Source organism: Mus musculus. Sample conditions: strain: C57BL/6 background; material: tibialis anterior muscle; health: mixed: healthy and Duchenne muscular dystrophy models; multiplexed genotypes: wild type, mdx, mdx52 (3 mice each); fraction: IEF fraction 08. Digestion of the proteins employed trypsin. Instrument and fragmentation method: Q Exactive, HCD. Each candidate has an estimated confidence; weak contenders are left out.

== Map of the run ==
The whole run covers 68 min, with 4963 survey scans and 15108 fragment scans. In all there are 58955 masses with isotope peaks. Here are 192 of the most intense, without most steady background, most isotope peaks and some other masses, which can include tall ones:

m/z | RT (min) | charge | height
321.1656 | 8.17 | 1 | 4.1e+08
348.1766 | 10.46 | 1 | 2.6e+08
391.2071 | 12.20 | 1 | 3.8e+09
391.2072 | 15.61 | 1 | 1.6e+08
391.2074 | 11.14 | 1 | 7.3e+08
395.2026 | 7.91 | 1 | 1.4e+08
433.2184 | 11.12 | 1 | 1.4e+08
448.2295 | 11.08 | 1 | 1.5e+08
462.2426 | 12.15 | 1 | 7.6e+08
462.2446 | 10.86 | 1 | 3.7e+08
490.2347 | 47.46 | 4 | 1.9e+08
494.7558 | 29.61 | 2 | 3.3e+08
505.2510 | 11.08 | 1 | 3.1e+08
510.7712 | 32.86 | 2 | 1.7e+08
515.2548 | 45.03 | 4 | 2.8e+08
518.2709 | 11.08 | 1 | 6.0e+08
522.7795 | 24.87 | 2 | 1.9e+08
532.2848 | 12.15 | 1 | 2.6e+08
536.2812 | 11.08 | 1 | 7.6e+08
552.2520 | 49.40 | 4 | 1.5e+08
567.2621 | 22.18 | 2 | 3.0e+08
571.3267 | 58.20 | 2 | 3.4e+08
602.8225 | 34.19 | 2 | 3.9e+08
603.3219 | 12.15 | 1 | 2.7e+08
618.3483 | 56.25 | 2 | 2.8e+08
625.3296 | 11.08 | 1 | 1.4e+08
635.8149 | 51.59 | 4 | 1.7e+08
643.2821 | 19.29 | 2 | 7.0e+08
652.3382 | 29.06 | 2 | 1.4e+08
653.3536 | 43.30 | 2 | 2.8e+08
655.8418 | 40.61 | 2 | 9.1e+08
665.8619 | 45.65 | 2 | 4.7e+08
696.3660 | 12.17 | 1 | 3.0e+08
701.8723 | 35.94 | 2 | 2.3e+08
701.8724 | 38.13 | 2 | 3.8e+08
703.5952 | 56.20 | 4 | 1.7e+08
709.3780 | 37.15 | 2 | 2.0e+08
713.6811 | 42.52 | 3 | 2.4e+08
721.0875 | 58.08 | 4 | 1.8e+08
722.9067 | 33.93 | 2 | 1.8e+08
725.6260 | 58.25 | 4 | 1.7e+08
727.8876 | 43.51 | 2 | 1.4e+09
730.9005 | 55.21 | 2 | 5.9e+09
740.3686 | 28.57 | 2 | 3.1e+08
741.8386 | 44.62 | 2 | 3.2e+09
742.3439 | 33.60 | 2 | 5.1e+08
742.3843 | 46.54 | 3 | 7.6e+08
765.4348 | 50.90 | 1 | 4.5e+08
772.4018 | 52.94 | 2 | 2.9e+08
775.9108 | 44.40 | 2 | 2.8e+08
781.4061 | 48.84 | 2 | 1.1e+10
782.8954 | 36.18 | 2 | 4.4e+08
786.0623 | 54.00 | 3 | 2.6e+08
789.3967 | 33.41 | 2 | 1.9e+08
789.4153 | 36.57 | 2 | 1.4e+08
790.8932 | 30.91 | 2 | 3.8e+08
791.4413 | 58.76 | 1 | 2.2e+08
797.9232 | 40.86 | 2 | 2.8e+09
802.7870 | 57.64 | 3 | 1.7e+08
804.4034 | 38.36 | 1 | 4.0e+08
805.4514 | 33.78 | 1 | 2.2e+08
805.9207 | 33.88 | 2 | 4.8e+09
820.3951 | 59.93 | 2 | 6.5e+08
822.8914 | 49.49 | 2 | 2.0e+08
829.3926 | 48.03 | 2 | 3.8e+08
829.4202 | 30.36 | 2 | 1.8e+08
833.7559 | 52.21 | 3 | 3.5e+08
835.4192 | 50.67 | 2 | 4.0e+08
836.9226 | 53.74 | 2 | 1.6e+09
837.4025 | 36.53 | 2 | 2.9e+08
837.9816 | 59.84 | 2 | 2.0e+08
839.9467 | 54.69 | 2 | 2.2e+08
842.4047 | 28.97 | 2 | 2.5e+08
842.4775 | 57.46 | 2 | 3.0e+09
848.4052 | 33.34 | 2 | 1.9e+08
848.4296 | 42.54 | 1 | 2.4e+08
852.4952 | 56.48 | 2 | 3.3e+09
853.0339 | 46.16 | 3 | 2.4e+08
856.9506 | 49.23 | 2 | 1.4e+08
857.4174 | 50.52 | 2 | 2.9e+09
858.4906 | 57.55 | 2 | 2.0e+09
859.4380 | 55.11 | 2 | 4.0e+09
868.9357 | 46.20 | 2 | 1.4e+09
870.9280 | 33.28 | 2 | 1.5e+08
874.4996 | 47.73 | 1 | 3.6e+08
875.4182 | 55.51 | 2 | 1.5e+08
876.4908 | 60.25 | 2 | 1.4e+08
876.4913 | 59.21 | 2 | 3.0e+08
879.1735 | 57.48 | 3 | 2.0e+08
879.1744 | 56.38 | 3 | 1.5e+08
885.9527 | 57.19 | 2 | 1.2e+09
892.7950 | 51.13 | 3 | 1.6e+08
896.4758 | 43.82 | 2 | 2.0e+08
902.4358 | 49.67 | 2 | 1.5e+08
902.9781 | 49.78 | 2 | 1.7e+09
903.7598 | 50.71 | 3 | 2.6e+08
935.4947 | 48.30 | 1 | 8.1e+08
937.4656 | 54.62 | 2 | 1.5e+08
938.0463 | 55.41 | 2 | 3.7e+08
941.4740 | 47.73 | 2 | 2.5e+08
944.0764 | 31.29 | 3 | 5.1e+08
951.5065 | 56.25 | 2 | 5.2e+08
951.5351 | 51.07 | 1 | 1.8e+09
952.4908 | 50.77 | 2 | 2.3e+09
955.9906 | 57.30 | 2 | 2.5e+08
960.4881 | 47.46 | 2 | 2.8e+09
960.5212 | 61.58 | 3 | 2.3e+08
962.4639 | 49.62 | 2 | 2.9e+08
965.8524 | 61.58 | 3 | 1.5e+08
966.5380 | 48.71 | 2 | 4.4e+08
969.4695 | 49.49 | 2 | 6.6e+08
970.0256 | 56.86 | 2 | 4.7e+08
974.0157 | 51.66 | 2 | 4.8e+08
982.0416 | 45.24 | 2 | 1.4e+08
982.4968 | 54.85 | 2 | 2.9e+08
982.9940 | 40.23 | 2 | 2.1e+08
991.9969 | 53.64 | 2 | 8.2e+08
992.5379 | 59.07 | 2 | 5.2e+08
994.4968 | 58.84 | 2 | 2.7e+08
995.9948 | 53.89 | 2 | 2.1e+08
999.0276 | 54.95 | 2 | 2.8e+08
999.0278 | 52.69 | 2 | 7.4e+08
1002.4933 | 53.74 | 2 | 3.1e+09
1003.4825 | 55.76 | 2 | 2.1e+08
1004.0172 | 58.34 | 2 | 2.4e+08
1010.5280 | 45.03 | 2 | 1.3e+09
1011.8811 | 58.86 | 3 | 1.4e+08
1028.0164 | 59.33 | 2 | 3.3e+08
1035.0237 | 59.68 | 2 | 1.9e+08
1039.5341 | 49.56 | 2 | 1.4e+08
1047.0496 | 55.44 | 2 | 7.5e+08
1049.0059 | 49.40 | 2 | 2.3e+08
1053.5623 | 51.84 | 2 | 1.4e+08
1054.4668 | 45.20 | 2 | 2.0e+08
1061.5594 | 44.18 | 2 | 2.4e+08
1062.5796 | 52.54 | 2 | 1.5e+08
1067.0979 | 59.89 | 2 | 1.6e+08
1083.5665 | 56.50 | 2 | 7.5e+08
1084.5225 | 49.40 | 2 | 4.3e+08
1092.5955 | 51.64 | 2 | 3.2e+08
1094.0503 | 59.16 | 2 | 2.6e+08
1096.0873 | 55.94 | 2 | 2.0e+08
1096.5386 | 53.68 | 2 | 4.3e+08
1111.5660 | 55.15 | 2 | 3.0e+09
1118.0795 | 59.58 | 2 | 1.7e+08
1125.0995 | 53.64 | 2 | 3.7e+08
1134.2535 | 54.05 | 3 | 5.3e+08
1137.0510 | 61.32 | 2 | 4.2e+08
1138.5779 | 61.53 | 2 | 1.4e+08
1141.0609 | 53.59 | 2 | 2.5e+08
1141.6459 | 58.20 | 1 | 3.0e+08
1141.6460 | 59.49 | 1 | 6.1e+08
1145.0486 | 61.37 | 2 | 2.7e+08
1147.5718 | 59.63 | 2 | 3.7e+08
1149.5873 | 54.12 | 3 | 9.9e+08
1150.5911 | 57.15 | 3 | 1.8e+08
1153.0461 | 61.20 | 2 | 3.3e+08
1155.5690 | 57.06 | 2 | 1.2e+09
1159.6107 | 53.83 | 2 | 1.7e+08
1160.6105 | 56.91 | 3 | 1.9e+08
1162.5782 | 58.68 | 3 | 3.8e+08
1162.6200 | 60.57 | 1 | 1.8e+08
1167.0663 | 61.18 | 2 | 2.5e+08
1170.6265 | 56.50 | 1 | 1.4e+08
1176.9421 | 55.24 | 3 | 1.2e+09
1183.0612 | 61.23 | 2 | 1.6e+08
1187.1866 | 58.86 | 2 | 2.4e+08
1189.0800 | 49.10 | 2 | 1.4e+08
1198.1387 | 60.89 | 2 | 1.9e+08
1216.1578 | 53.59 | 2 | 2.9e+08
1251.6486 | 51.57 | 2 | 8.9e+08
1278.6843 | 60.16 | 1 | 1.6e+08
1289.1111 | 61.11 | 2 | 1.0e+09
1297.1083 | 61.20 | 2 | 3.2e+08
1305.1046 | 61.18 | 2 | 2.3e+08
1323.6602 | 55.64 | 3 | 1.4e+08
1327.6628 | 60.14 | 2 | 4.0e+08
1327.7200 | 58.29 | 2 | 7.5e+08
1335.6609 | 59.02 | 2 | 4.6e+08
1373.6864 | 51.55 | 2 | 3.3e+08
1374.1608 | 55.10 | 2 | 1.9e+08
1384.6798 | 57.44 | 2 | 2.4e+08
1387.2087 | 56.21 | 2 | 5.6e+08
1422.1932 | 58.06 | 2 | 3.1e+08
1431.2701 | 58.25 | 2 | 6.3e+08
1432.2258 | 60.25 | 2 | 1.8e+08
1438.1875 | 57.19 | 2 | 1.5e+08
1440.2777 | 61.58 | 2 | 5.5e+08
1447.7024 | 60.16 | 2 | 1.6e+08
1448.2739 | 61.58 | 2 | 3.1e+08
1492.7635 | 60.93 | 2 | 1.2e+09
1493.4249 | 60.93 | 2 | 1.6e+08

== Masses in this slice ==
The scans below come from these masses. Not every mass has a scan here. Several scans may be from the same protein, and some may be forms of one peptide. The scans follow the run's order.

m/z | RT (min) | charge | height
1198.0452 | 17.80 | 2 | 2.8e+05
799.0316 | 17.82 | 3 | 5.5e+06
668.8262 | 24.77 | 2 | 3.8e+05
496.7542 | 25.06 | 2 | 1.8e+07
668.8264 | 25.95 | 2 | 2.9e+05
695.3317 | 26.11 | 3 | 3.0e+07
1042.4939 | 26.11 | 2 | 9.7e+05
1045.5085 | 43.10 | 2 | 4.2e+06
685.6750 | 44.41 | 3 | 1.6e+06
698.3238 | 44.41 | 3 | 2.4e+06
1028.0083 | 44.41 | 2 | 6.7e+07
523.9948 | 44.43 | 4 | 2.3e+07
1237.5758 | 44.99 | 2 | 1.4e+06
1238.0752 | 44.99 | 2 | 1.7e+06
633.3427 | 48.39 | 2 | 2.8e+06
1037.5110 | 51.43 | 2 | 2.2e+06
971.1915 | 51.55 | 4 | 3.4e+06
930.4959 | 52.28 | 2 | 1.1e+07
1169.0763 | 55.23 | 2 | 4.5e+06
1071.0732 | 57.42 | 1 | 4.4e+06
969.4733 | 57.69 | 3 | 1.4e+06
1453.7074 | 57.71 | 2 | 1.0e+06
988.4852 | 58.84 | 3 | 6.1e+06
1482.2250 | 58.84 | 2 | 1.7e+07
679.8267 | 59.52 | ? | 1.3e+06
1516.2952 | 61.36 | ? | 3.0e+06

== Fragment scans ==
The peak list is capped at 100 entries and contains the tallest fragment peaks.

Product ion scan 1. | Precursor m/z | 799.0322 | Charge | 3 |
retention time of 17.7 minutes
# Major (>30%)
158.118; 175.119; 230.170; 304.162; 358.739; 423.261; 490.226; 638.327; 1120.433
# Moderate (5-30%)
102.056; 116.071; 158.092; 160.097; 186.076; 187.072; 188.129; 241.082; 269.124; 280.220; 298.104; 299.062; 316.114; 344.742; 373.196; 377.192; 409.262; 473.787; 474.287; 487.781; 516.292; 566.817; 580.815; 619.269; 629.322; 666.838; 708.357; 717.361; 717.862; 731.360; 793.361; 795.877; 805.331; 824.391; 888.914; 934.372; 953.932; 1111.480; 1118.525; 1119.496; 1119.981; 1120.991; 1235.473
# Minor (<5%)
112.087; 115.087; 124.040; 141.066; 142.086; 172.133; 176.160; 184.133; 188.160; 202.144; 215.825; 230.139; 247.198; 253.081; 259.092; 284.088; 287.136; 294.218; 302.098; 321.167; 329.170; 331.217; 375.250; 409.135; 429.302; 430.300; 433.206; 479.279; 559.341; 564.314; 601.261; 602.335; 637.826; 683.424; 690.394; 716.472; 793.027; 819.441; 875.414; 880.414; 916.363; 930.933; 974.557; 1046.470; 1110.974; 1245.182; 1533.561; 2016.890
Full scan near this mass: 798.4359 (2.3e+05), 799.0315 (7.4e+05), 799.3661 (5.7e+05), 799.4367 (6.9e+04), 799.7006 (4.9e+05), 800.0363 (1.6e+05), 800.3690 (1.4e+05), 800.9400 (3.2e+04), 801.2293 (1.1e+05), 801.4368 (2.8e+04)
Best match: [TMT6plex]-K[TMT6plex]EEEGEDGEEGEEGEER
Confidence: very strong
Source protein: SH3 domain-binding glutamic acid-rich protein (Sh3bgr, Q9WUZ7)
Fragment assignments:
immonium E 102.056
immonium R-17 112.087
y1-17 158.092
y1 175.119
int. EG 187.072
cleaved tag 230.170
int. EE-18 241.082
int. EE 259.092
int. GED-18 284.088
y2-17 287.136
b1(2+) 294.218
int. EEG-18 298.104
int. GED 302.098
y2 304.162
int. EEG 316.114
b2(2+) 358.739
b3(2+) 423.261
y3 433.206
b4(2+) 487.781
y4 490.226
b5(2+) 516.292
b6(2+) 580.815
y5-18 601.261
y5 619.269
b7-18(2+) 629.322
b7(2+) 638.327
b8(2+) 666.838
b2 716.472
b9(2+) 731.360
prec-18(3+) 793.027
prec-17(3+) 793.361
b10(2+) 795.877
y7 805.331
b11(2+) 824.391
b12(2+) 888.914
y8-18 916.363
y8 934.372
b4 974.557
b15(2+) 1046.470
y10 1120.433
y11 1235.473

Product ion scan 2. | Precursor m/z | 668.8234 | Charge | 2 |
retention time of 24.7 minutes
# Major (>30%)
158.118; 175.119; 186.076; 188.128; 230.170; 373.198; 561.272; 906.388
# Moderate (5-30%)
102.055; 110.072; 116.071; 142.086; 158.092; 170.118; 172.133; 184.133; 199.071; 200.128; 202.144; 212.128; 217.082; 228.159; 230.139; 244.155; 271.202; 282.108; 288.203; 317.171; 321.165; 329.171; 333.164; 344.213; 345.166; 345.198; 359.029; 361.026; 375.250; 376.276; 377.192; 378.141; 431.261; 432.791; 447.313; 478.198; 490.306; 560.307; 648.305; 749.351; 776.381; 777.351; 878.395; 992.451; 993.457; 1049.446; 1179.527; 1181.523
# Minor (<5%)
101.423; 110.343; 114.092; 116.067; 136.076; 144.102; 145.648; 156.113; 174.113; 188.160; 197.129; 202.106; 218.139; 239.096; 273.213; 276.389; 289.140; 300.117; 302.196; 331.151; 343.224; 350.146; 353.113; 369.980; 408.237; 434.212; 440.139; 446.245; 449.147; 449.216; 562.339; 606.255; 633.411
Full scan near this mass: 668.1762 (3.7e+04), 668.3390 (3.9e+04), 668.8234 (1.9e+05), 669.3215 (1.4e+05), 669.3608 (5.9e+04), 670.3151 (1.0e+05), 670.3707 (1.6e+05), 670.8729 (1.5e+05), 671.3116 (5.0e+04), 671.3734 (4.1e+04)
Best match: [TMT6plex]-DTDSEEE[Methyl]IR
Confidence: strong
Source protein: Calmodulin-1 (Calm1, P0DP26) (or a close relative)
Fragment assignments:
immonium E 102.055
y1-17 158.092
y1 175.119
cleaved tag 230.170
y2 288.203
b1 345.198
y3 431.261
b2 446.245
y4 560.307
b3 561.272
b4 648.305
a5 749.351
y6 776.381
b5 777.351
a6 878.395
b6 906.388
y8 992.451
b7 1049.446

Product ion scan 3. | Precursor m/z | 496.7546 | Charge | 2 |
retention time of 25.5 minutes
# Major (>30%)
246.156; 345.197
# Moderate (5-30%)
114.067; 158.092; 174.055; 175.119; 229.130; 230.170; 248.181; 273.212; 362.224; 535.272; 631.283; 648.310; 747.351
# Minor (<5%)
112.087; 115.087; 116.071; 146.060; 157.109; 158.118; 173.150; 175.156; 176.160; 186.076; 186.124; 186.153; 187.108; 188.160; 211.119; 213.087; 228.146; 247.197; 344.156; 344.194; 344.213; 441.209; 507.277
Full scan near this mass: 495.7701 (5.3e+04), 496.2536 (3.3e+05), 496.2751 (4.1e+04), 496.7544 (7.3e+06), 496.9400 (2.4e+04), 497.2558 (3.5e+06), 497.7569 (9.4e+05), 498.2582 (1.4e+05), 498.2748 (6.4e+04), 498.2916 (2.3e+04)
Best match: [TMT6plex]-DEMAAAR
Confidence: strong
Source protein: Catenin alpha-2 (Ctnna2, Q61301)
Fragment assignments:
immonium R-17 112.087
y1-18 157.109
y1-17 158.092
y1 175.119
y2-18 228.146
y2-17 229.130
cleaved tag 230.170
y2 246.156
b1 345.197
y6-17 631.283
y6 648.310
b5 747.351

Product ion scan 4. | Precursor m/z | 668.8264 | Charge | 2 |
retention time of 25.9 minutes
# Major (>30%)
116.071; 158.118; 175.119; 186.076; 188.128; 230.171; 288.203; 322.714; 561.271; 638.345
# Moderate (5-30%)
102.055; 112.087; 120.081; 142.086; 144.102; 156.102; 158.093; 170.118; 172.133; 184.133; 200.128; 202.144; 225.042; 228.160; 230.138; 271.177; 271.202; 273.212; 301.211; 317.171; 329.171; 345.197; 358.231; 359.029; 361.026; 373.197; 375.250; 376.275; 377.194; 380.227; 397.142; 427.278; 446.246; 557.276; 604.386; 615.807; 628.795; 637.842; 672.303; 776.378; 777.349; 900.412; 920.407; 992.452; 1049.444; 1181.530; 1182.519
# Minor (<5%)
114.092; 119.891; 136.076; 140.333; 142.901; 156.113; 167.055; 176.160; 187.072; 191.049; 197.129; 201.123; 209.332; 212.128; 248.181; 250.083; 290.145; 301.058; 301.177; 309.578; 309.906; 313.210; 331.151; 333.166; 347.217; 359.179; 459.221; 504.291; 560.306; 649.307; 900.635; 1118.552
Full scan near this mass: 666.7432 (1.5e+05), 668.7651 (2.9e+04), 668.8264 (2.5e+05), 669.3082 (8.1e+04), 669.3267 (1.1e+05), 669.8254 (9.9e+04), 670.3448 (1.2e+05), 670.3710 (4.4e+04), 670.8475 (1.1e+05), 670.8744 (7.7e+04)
Same precursor as scan 2. A modification may sit on another residue here, which would move the fragments between the two sites. Shared peaks include that scan's b3, b5, b7, y1, y2, y4, y6 and y8.
Best match: [TMT6plex]-DTDSEE[Methyl]EIR
Confidence: strong
Source protein: Calmodulin-1 (Calm1, P0DP26) (or a close relative)
Fragment assignments:
immonium E 102.055
immonium R-17 112.087
y1-17 158.093
y1 175.119
cleaved tag 230.171
y2-17 271.177
y2 288.203
b1 345.197
b2 446.246
y4 560.306
b3 561.271
y6 776.378
b5 777.349
b6 920.407
y8 992.452
b7 1049.444

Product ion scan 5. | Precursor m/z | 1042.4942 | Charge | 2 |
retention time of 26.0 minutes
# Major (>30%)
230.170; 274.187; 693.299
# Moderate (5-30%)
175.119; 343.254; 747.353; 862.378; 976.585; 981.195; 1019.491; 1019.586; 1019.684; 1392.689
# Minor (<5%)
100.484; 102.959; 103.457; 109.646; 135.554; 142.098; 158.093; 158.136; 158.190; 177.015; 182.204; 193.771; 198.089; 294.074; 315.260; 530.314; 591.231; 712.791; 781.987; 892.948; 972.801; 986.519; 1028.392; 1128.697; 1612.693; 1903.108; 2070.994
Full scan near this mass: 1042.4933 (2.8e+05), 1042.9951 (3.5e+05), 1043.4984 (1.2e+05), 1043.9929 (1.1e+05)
Best match: [TMT6plex]-IEC[Carbamidomethyl]DDK[TMT6plex]GDGSC[Carbamidomethyl]DVR
Confidence: very strong
Source protein: Filamin-C (Flnc, Q8VHX6) (or a close relative)
Fragment assignments:
y1-17 158.093
y1 175.119
cleaved tag 230.170
y2 274.187
a1 315.260
b1 343.254
int. DK[TMT6plex]G 530.314
y6 693.299
b4 747.353
b5 862.378
y12 1612.693

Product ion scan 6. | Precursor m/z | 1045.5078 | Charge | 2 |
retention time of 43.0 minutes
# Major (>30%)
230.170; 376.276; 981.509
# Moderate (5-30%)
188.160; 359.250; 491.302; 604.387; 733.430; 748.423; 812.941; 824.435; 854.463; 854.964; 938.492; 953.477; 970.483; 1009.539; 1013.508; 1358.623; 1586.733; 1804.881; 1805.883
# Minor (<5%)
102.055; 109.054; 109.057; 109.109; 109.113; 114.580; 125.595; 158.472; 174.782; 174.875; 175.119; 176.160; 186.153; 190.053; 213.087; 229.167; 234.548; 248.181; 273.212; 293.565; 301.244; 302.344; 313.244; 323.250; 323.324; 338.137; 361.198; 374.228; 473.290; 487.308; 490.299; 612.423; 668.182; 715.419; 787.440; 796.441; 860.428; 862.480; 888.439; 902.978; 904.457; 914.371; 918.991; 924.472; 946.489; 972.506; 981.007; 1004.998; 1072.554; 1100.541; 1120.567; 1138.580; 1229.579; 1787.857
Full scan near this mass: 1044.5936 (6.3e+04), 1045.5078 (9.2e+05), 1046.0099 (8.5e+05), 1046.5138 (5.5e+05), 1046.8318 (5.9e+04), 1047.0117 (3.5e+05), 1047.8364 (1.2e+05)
Best match: [Acetyl]-M[Oxidation]EM[Oxidation]EK[TMT6plex]EFEEIDK[TMT6plex]
Confidence: very strong
Source protein: Tyrosine-protein phosphatase non-receptor type 1 (Ptpn1, P35821)
Fragment assignments:
immonium E 102.055
b1 190.053
cleaved tag 230.170
y1-17 359.250
y1 376.276
y2-18 473.290
y2 491.302
y3 604.387
y4-18 715.419
y4 733.430
y8(2+) 748.423
y9(2+) 812.941
y5 862.480
b5-64 888.439
y6 1009.539
prec-64(2+) 1013.508
y7-18 1120.567
y7 1138.580

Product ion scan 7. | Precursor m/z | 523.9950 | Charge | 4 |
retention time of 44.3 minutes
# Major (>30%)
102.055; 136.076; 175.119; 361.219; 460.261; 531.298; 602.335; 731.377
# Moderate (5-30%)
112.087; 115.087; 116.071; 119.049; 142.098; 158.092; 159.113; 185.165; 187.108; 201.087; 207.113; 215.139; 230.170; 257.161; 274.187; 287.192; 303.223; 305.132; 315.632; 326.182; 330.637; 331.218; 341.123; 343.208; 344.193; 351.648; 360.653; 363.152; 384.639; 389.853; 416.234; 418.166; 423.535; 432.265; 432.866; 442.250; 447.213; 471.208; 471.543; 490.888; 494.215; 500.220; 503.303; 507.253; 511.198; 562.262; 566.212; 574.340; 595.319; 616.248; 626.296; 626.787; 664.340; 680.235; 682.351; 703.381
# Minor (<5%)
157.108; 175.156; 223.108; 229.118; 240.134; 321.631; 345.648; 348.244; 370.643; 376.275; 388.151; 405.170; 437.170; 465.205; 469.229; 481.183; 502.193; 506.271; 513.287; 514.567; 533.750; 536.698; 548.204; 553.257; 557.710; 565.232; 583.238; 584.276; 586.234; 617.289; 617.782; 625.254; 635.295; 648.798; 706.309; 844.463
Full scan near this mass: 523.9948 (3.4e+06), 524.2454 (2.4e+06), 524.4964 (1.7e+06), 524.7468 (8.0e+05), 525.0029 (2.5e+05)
Best match: [TMT6plex]-TEAAEIVEGEDSAYSVR + a calcium ion in place of two protons (+37.947 Da) (site open)
Confidence: strong
Source protein: Filamin-C (Flnc, Q8VHX6)
Fragment assignments:
immonium E 102.055
immonium R-17 112.087
immonium Y 136.076
y1-18 157.108
y1-17 158.092
int. SV-28 159.113
y1 175.119
int. SV 187.108
int. EA 201.087
int. VE 229.118
cleaved tag 230.170
y2-17 257.161
y2 274.187
a1 303.223
b1 331.218
y3-18 343.208
y3-17 344.193
y3 361.219
a2 432.265
int. DSAY 437.170
b2-18 442.250
b2 460.261
y9-18(2+) 502.193
a3 503.303
y4-18 506.271
y4-17 507.253
y9(2+) 511.198
b3-18 513.287
b3 531.298
a4 574.340
y5 595.319
b4 602.335
y11-18(2+) 616.248
y11(2+) 625.254
y6-18 664.340
y6 682.351
a5 703.381
b5 731.377
b6 844.463

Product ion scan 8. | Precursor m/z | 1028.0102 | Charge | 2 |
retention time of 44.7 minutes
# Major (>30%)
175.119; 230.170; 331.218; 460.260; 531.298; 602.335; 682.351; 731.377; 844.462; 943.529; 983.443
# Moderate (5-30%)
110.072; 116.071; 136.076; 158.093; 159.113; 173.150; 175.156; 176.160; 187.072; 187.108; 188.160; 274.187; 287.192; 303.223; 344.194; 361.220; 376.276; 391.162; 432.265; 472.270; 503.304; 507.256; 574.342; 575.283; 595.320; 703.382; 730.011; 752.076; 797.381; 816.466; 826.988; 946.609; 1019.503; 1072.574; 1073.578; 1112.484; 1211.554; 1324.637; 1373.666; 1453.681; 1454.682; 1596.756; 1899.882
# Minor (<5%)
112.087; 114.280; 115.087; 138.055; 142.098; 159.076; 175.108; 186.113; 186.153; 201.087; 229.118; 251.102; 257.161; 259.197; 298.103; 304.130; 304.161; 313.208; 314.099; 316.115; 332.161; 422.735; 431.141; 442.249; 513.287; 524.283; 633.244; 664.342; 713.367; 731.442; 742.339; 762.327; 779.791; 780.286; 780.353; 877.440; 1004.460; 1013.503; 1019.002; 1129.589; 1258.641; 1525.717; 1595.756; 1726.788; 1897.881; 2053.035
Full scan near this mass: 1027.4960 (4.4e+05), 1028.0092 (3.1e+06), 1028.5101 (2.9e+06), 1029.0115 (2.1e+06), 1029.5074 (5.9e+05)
Against scan 7, the neutral mass is about 37.95 Da lighter. Shared peaks include scan 7's b4, b5, b6, y1, y2, y3, y5 and y6.
Best match: [TMT6plex]-TEAAEIVEGEDSAYSVR
Confidence: very strong
Source protein: Filamin-C (Flnc, Q8VHX6)
Fragment assignments:
immonium R-17 112.087
immonium Y 136.076
y1-17 158.093
int. SA 159.076
int. SV-28 159.113
y1 175.119
int. EG 187.072
int. SV 187.108
int. EA 201.087
int. VE 229.118
cleaved tag 230.170
int. YS 251.102
y2-17 257.161
y2 274.187
int. EGE-18 298.103
a1 303.223
int. EGE 316.115
b1 331.218
y3-17 344.194
y3 361.220
int. EGED 431.141
a2 432.265
b2-18 442.249
b2 460.260
a3 503.304
y4-17 507.256
b3-18 513.287
y4 524.283
b3 531.298
a4 574.342
y5 595.320
b4 602.335
y6-18 664.342
y6 682.351
a5 703.382
b5-18 713.367
b5 731.377
y7-17 780.353
y7 797.381
a6 816.466
b6 844.462
b7 943.529
y9 983.443
prec-18(2+) 1019.002
prec-17(2+) 1019.503
b8 1072.574
b8 isotope 1073.578
y10 1112.484
b9 1129.589
y11 1211.554
b10 1258.641
y12 1324.637
b11 1373.666
y13 1453.681
y13 isotope 1454.682
y15 1595.756

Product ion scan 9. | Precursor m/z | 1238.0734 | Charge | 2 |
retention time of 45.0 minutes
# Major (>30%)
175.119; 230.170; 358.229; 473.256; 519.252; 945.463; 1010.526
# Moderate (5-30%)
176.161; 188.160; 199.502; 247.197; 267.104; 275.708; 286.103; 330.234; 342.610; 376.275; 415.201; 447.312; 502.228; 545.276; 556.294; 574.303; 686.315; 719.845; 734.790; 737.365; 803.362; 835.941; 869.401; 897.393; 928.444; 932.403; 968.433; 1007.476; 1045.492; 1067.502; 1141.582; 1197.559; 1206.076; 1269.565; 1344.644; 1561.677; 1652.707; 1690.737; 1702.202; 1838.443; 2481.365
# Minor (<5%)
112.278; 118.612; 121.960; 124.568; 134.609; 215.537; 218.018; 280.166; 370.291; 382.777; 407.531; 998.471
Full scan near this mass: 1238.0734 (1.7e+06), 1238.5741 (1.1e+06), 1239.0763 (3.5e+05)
Best match: [TMT6plex]-QDTYC[Carbamidomethyl]AVSDM[Oxidation]IPLSESQER at M+1
Confidence: very strong
Source protein: Transmembrane protein 186 (Tmem186, Q9CR76)
Fragment assignments:
y1 175.119
cleaved tag 230.170
a1 330.234
b1 358.229
b2 473.256
y4-17 502.228
y4 519.252
b3-18 556.294
b3 574.303
b4 737.365
a5 869.401
b5 897.393
y8-17 928.444
y8 945.463
b6 968.433
b7 1067.502
y10-64 1141.582
b9 1269.565

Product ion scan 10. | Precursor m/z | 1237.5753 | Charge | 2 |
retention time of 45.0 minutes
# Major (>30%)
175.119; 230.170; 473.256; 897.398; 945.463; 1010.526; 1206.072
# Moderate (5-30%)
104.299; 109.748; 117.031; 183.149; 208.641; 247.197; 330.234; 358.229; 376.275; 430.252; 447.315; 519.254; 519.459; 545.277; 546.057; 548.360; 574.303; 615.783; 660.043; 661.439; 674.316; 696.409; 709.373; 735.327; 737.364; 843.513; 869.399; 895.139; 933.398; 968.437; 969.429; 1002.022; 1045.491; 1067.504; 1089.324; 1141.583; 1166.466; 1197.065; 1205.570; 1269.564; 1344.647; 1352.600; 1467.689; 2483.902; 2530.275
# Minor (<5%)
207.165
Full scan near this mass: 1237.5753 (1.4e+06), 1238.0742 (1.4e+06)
Best match: [TMT6plex]-QDTYC[Carbamidomethyl]AVSDM[Oxidation]IPLSESQER
Confidence: very strong
Source protein: Transmembrane protein 186 (Tmem186, Q9CR76)
Fragment assignments:
y1 175.119
cleaved tag 230.170
a1 330.234
b1 358.229
b2 473.256
y4 519.254
b3 574.303
a4 709.373
y6 735.327
b4 737.364
y15(2+) 869.399
b5 897.398
y8 945.463
b6 968.437
b7 1067.504
y10-64 1141.583
prec-64(2+) 1205.570
prec-64(2+) isotope 1206.072
b9 1269.564
b10-64 1352.600

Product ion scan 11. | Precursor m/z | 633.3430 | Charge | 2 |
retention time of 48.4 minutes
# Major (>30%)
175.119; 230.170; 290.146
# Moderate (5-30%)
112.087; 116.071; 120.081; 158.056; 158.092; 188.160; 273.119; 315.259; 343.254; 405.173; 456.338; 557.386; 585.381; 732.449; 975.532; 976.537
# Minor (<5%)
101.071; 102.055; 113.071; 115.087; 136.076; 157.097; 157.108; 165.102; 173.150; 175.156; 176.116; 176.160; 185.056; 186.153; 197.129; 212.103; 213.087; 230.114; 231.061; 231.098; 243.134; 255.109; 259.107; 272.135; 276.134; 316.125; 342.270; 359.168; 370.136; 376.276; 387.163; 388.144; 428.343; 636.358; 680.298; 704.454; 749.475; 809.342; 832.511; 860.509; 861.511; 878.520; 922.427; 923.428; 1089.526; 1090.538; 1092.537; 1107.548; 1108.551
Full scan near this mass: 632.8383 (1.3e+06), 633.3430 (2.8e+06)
Best match: [TMT6plex]-LSRFENDR
Confidence: strong
Source protein: AP-1 complex subunit mu-1 (Ap1m1, P35585)
Fragment assignments:
immonium E 102.055
immonium R-17 112.087
immonium F 120.081
y1-18 157.108
y1-17 158.092
y1 175.119
cleaved tag 230.170
y2-18 272.135
y2-17 273.119
y2 290.146
a1 315.259
b1 343.254
y3-17 387.163
y5 680.298
y7 923.428
b6 976.537

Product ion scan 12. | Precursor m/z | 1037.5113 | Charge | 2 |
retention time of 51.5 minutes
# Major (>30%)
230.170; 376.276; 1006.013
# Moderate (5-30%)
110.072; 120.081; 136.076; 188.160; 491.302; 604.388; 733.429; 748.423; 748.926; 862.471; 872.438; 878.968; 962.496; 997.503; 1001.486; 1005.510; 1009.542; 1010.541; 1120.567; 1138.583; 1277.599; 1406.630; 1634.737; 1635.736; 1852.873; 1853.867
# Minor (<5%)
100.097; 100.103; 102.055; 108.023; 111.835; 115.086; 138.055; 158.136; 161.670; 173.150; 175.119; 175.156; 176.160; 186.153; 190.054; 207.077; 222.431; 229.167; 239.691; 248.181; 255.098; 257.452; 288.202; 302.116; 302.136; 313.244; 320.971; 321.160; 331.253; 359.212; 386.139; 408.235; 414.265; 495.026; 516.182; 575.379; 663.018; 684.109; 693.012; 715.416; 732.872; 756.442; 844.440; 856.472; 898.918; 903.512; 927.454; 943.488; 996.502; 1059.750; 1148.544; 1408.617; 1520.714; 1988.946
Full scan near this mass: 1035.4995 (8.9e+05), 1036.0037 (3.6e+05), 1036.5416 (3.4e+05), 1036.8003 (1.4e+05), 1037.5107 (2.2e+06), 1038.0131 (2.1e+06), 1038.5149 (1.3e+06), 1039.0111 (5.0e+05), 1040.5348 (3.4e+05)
Relative to scan 6, the neutral mass is about 15.99 Da lighter. Shared peaks include scan 6's y1, y2, y3, y4, y5, y6, y7 and y8(2+).
Best match: [Acetyl]-M[Oxidation]EMEK[TMT6plex]EFEEIDK[TMT6plex]
Confidence: strong
Other possibilities: [Acetyl]-MEM[Oxidation]EK[TMT6plex]EFEEIDK[TMT6plex] (very weak)
Same sequence; the site is what is uncertain.
Source protein: Tyrosine-protein phosphatase non-receptor type 1 (Ptpn1, P35821)
Fragment assignments (first sequence):
immonium E 102.055
immonium F 120.081
b1 190.054
cleaved tag 230.170
b2-64 255.098
y1 376.276
b3-64 386.139
y2 491.302
y3 604.388
y4-18 715.416
y4 733.429
y8(2+) 748.423
y8(2+) isotope 748.926
y5 862.471
b5-64 872.438
b6-64 1001.486
prec-64(2+) 1005.510
prec-64(2+) isotope 1006.013
y6 1009.542
y6 isotope 1010.541
y7-18 1120.567
y7 1138.583
b7-64 1148.544
b8-64 1277.599
b9-64 1406.630
b11-64 1634.737
b11-64 isotope 1635.736

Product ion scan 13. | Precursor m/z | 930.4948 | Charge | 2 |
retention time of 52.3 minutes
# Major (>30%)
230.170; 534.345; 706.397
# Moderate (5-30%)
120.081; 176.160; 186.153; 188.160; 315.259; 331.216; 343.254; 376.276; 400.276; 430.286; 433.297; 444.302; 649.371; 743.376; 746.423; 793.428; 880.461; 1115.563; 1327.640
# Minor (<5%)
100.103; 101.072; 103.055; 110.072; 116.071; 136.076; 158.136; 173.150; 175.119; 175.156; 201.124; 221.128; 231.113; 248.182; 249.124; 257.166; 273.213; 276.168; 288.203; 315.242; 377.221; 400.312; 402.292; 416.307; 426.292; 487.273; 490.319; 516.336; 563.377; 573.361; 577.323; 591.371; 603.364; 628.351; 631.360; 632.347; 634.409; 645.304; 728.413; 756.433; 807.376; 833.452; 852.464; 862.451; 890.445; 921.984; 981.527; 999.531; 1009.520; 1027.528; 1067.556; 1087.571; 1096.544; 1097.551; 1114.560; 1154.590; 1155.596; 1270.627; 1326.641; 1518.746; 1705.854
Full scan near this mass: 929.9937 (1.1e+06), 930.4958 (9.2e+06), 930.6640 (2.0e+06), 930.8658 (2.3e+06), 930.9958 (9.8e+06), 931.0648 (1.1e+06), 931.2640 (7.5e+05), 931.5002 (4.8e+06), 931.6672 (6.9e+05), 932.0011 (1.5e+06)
Best match: [TMT6plex]-LTFDSSFSPN[Deamidated]TGK[TMT6plex]
Confidence: very strong
Source protein: Non-selective voltage-gated ion channel VDAC1 (Vdac1, Q60932)
Fragment assignments:
immonium F 120.081
int. TF-28 221.128
cleaved tag 230.170
int. TF-18 231.113
int. TF 249.124
a1 315.259
b1 343.254
y1 376.276
a2 416.307
b2-18 426.292
y2 433.297
b2 444.302
y3-18 516.336
y3 534.345
a3 563.377
b3-18 573.361
b3 591.371
y4-18 631.360
y4-17 632.347
y4 649.371
b4 706.397
y5-18 728.413
y5 746.423
b5 793.428
y6 833.452
a6 852.464
b6-18 862.451
b6 880.461
prec-17(2+) 921.984
a7 999.531
b7-18 1009.520
b7 1027.528
y8 1067.556
b8-18 1096.544
b8 1114.560
b8 isotope 1115.563
y9 1154.590
y9 isotope 1155.596
b10 1326.641
b10 isotope 1327.640

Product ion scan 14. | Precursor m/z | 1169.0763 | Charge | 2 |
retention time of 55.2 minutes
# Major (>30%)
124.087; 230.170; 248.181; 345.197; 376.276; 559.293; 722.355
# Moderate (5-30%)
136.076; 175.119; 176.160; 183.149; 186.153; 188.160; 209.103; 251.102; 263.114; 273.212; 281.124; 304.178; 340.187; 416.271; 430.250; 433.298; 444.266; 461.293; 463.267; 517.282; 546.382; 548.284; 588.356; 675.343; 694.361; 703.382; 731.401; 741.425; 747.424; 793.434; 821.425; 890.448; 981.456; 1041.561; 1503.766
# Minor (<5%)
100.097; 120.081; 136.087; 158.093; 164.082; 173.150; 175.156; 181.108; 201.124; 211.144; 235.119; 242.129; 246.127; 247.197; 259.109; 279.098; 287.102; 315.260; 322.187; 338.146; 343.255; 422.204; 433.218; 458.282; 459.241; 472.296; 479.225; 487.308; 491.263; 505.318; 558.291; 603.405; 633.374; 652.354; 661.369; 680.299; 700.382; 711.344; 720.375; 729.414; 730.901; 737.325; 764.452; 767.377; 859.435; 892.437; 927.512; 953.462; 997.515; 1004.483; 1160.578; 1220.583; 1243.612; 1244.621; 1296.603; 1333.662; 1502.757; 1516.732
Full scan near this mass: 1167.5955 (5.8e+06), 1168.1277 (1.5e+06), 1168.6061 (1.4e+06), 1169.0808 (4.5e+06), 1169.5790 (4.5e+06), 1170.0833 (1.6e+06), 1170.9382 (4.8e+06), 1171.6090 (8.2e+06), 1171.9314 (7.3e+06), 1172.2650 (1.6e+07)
Best match: [TMT6plex]-DVDYVC[Carbamidomethyl]ISDNYW[Dioxidation]LGK[TMT6plex]
Confidence: strong
Source protein: Cytosolic non-specific dipeptidase (Cndp2, Q9D1A2)
Fragment assignments:
immonium Y 136.076
cleaved tag 230.170
b1 345.197
y1 376.276
a2 416.271
y2 433.298
b2 444.266
y3 546.382
b3 559.293
a4 694.361
b4 722.355
y4-17 747.424
y4 764.452
a5 793.434
b5 821.425
y5 927.512
a6 953.462
b6 981.456
y6 1041.561
y8 1243.612
y8 isotope 1244.621
b9 1296.603
y10 1516.732

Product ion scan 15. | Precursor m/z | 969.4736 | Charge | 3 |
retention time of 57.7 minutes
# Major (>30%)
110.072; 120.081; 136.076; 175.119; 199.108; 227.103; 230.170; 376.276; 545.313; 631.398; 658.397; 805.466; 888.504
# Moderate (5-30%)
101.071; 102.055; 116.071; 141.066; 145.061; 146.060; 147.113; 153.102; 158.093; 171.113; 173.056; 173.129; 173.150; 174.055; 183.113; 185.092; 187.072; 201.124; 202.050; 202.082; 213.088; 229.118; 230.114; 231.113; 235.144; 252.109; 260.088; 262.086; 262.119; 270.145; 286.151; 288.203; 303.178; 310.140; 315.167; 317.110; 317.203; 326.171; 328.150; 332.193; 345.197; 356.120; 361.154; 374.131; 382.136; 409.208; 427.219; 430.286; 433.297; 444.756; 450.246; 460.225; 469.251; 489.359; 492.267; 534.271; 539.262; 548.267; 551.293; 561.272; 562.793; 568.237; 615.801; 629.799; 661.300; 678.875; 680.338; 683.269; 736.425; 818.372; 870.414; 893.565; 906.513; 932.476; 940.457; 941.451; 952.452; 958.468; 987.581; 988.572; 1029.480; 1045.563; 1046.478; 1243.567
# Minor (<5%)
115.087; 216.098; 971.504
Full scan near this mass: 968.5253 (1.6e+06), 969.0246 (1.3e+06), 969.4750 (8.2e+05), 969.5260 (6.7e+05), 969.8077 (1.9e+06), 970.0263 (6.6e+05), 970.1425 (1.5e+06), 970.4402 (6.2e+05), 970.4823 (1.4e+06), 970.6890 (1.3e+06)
Best match: [TMT6plex]-SLDIFTVGGSGDGEVTNSAW[Trp->Kynurenin]ETFQR
Confidence: strong
Source protein: Laminin subunit beta-1 (Lamb1, P02469)
Fragment assignments:
immonium Q 101.071
immonium E 102.055
immonium F 120.081
y1-17 158.093
y1 175.119
int. GGS 202.082
cleaved tag 230.170
int. SGD 260.088
y2-17 286.151
y2 303.178
int. VTN 315.167
int. GSGD 317.110
b1 317.203
b2 430.286
y3 450.246
y4-17 534.271
b3 545.313
y4 551.293
int. W[Trp->Kynurenin]ETF 568.237
b4 658.397
y5 680.338
b5 805.466
y6 870.414
b6-18 888.504
b6 906.513
y7 941.451
y10 1243.567

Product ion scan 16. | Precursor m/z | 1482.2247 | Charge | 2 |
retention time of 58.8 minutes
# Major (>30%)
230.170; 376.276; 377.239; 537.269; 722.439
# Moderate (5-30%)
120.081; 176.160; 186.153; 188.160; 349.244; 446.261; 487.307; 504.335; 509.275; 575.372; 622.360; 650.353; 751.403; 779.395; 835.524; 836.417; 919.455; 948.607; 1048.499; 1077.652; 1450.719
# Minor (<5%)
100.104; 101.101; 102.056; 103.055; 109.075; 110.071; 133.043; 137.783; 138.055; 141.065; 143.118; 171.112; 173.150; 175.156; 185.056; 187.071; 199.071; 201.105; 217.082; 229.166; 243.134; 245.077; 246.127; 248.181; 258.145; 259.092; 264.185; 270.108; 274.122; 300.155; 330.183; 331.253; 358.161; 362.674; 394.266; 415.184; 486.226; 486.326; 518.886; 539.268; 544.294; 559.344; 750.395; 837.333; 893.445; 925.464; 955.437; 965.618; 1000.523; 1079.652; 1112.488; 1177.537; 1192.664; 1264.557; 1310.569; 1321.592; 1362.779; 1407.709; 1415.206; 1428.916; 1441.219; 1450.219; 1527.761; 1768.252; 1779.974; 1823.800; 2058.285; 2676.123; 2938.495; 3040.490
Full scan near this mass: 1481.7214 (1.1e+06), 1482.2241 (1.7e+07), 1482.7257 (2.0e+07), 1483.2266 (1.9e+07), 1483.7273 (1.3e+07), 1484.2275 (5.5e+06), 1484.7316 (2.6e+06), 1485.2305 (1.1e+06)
Best match: [TMT6plex]-FC[Carbamidomethyl]LEGM[Oxidation]EESGSEGLDELIFAQK[TMT6plex]
Confidence: very strong
Source protein: Cytosolic non-specific dipeptidase (Cndp2, Q9D1A2)
Fragment assignments:
immonium E 102.056
immonium F 120.081
immonium C(cam) 133.043
int. GL-28 143.118
int. GL 171.112
int. EG 187.071
int. ES-18 199.071
int. ES 217.082
cleaved tag 230.170
int. LE 243.134
int. DE 245.077
int. C[Carbamidomethyl]L-28 246.127
int. EE 259.092
int. C[Carbamidomethyl]L 274.122
int. LEG 300.155
a1 349.244
int. LDE 358.161
y1 376.276
b1 377.239
int. EGLD 415.184
y2-18 486.326
y2-17 487.307
y2 504.335
a2 509.275
b2 537.269
y3 575.372
a3 622.360
b3 650.353
y4 722.439
a4 751.403
b4 779.395
y5 835.524
b5 836.417
b6-64 919.455
y6 948.607
b7-64 1048.499
y7 1077.652
b7 1112.488
b8-64 1177.537
b9-18 1310.569
b10-64 1321.592
y10 1362.779
prec-64(2+) 1450.219
prec-64(2+) isotope 1450.719

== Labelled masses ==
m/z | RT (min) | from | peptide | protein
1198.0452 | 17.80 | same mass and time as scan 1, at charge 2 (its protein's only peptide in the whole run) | [TMT6plex]-K[TMT6plex]EEEGEDGEEGEEGEER | Sh3bgr (rests on one peptide)
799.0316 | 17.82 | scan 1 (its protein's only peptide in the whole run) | [TMT6plex]-K[TMT6plex]EEEGEDGEEGEEGEER | Sh3bgr (rests on one peptide)
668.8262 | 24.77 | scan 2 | [TMT6plex]-DTDSEEE[Methyl]IR | Calm1 (or a close relative)
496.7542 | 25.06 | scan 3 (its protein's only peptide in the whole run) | [TMT6plex]-DEMAAAR | Ctnna2 (rests on one peptide)
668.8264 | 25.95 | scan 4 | [TMT6plex]-DTDSEE[Methyl]EIR | Calm1 (or a close relative)
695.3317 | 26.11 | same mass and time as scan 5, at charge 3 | [TMT6plex]-IEC[Carbamidomethyl]DDK[TMT6plex]GDGSC[Carbamidomethyl]DVR | Flnc (or a close relative)
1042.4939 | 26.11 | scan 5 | [TMT6plex]-IEC[Carbamidomethyl]DDK[TMT6plex]GDGSC[Carbamidomethyl]DVR | Flnc (or a close relative)
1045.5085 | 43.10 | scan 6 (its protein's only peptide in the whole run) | [Acetyl]-M[Oxidation]EM[Oxidation]EK[TMT6plex]EFEEIDK[TMT6plex] | Ptpn1 (rests on one peptide)
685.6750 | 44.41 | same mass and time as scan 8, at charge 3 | [TMT6plex]-TEAAEIVEGEDSAYSVR | Flnc
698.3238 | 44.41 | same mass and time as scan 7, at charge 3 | [TMT6plex]-TEAAEIVEGEDSAYSVR with a calcium ion in place of two protons (+37.947 Da) (unlocalised) | Flnc
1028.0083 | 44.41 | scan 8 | [TMT6plex]-TEAAEIVEGEDSAYSVR | Flnc
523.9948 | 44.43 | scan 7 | [TMT6plex]-TEAAEIVEGEDSAYSVR, carrying a calcium ion in place of two protons (+37.947 Da) at an undetermined site | Flnc
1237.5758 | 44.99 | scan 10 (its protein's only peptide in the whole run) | [TMT6plex]-QDTYC[Carbamidomethyl]AVSDM[Oxidation]IPLSESQER | Tmem186 (rests on one peptide)
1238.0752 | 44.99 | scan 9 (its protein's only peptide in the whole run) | [TMT6plex]-QDTYC[Carbamidomethyl]AVSDM[Oxidation]IPLSESQER at M+1 | Tmem186 (rests on one peptide)
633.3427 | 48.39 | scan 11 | [TMT6plex]-LSRFENDR | Ap1m1
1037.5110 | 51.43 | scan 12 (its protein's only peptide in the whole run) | [Acetyl]-M[Oxidation]EMEK[TMT6plex]EFEEIDK[TMT6plex] (site uncertain) | Ptpn1 (rests on one peptide)
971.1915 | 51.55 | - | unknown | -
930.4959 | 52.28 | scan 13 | [TMT6plex]-LTFDSSFSPN[Deamidated]TGK[TMT6plex] | Vdac1
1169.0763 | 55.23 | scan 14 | [TMT6plex]-DVDYVC[Carbamidomethyl]ISDNYW[Dioxidation]LGK[TMT6plex] | Cndp2
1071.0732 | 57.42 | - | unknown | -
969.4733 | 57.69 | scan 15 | [TMT6plex]-SLDIFTVGGSGDGEVTNSAW[Trp->Kynurenin]ETFQR | Lamb1
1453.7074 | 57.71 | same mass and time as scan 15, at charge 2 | [TMT6plex]-SLDIFTVGGSGDGEVTNSAW[Trp->Kynurenin]ETFQR | Lamb1
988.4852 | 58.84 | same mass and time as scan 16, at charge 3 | [TMT6plex]-FC[Carbamidomethyl]LEGM[Oxidation]EESGSEGLDELIFAQK[TMT6plex] | Cndp2
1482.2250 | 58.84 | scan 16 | [TMT6plex]-FC[Carbamidomethyl]LEGM[Oxidation]EESGSEGLDELIFAQK[TMT6plex] | Cndp2
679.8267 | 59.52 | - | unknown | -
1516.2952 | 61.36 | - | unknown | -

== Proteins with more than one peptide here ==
- Scans 5, 7 and 8: 2 peptides of Filamin-C (Flnc, Q8VHX6). These scans cover residues 617-630 and 2262-2278 of its 2726 residues. 1 of the peptides could also come from a close relative.
- Scans 14 and 16: 2 peptides of Cytosolic non-specific dipeptidase (Cndp2, Q9D1A2). These scans cover residues 160-181 and 187-201 of its 475 residues.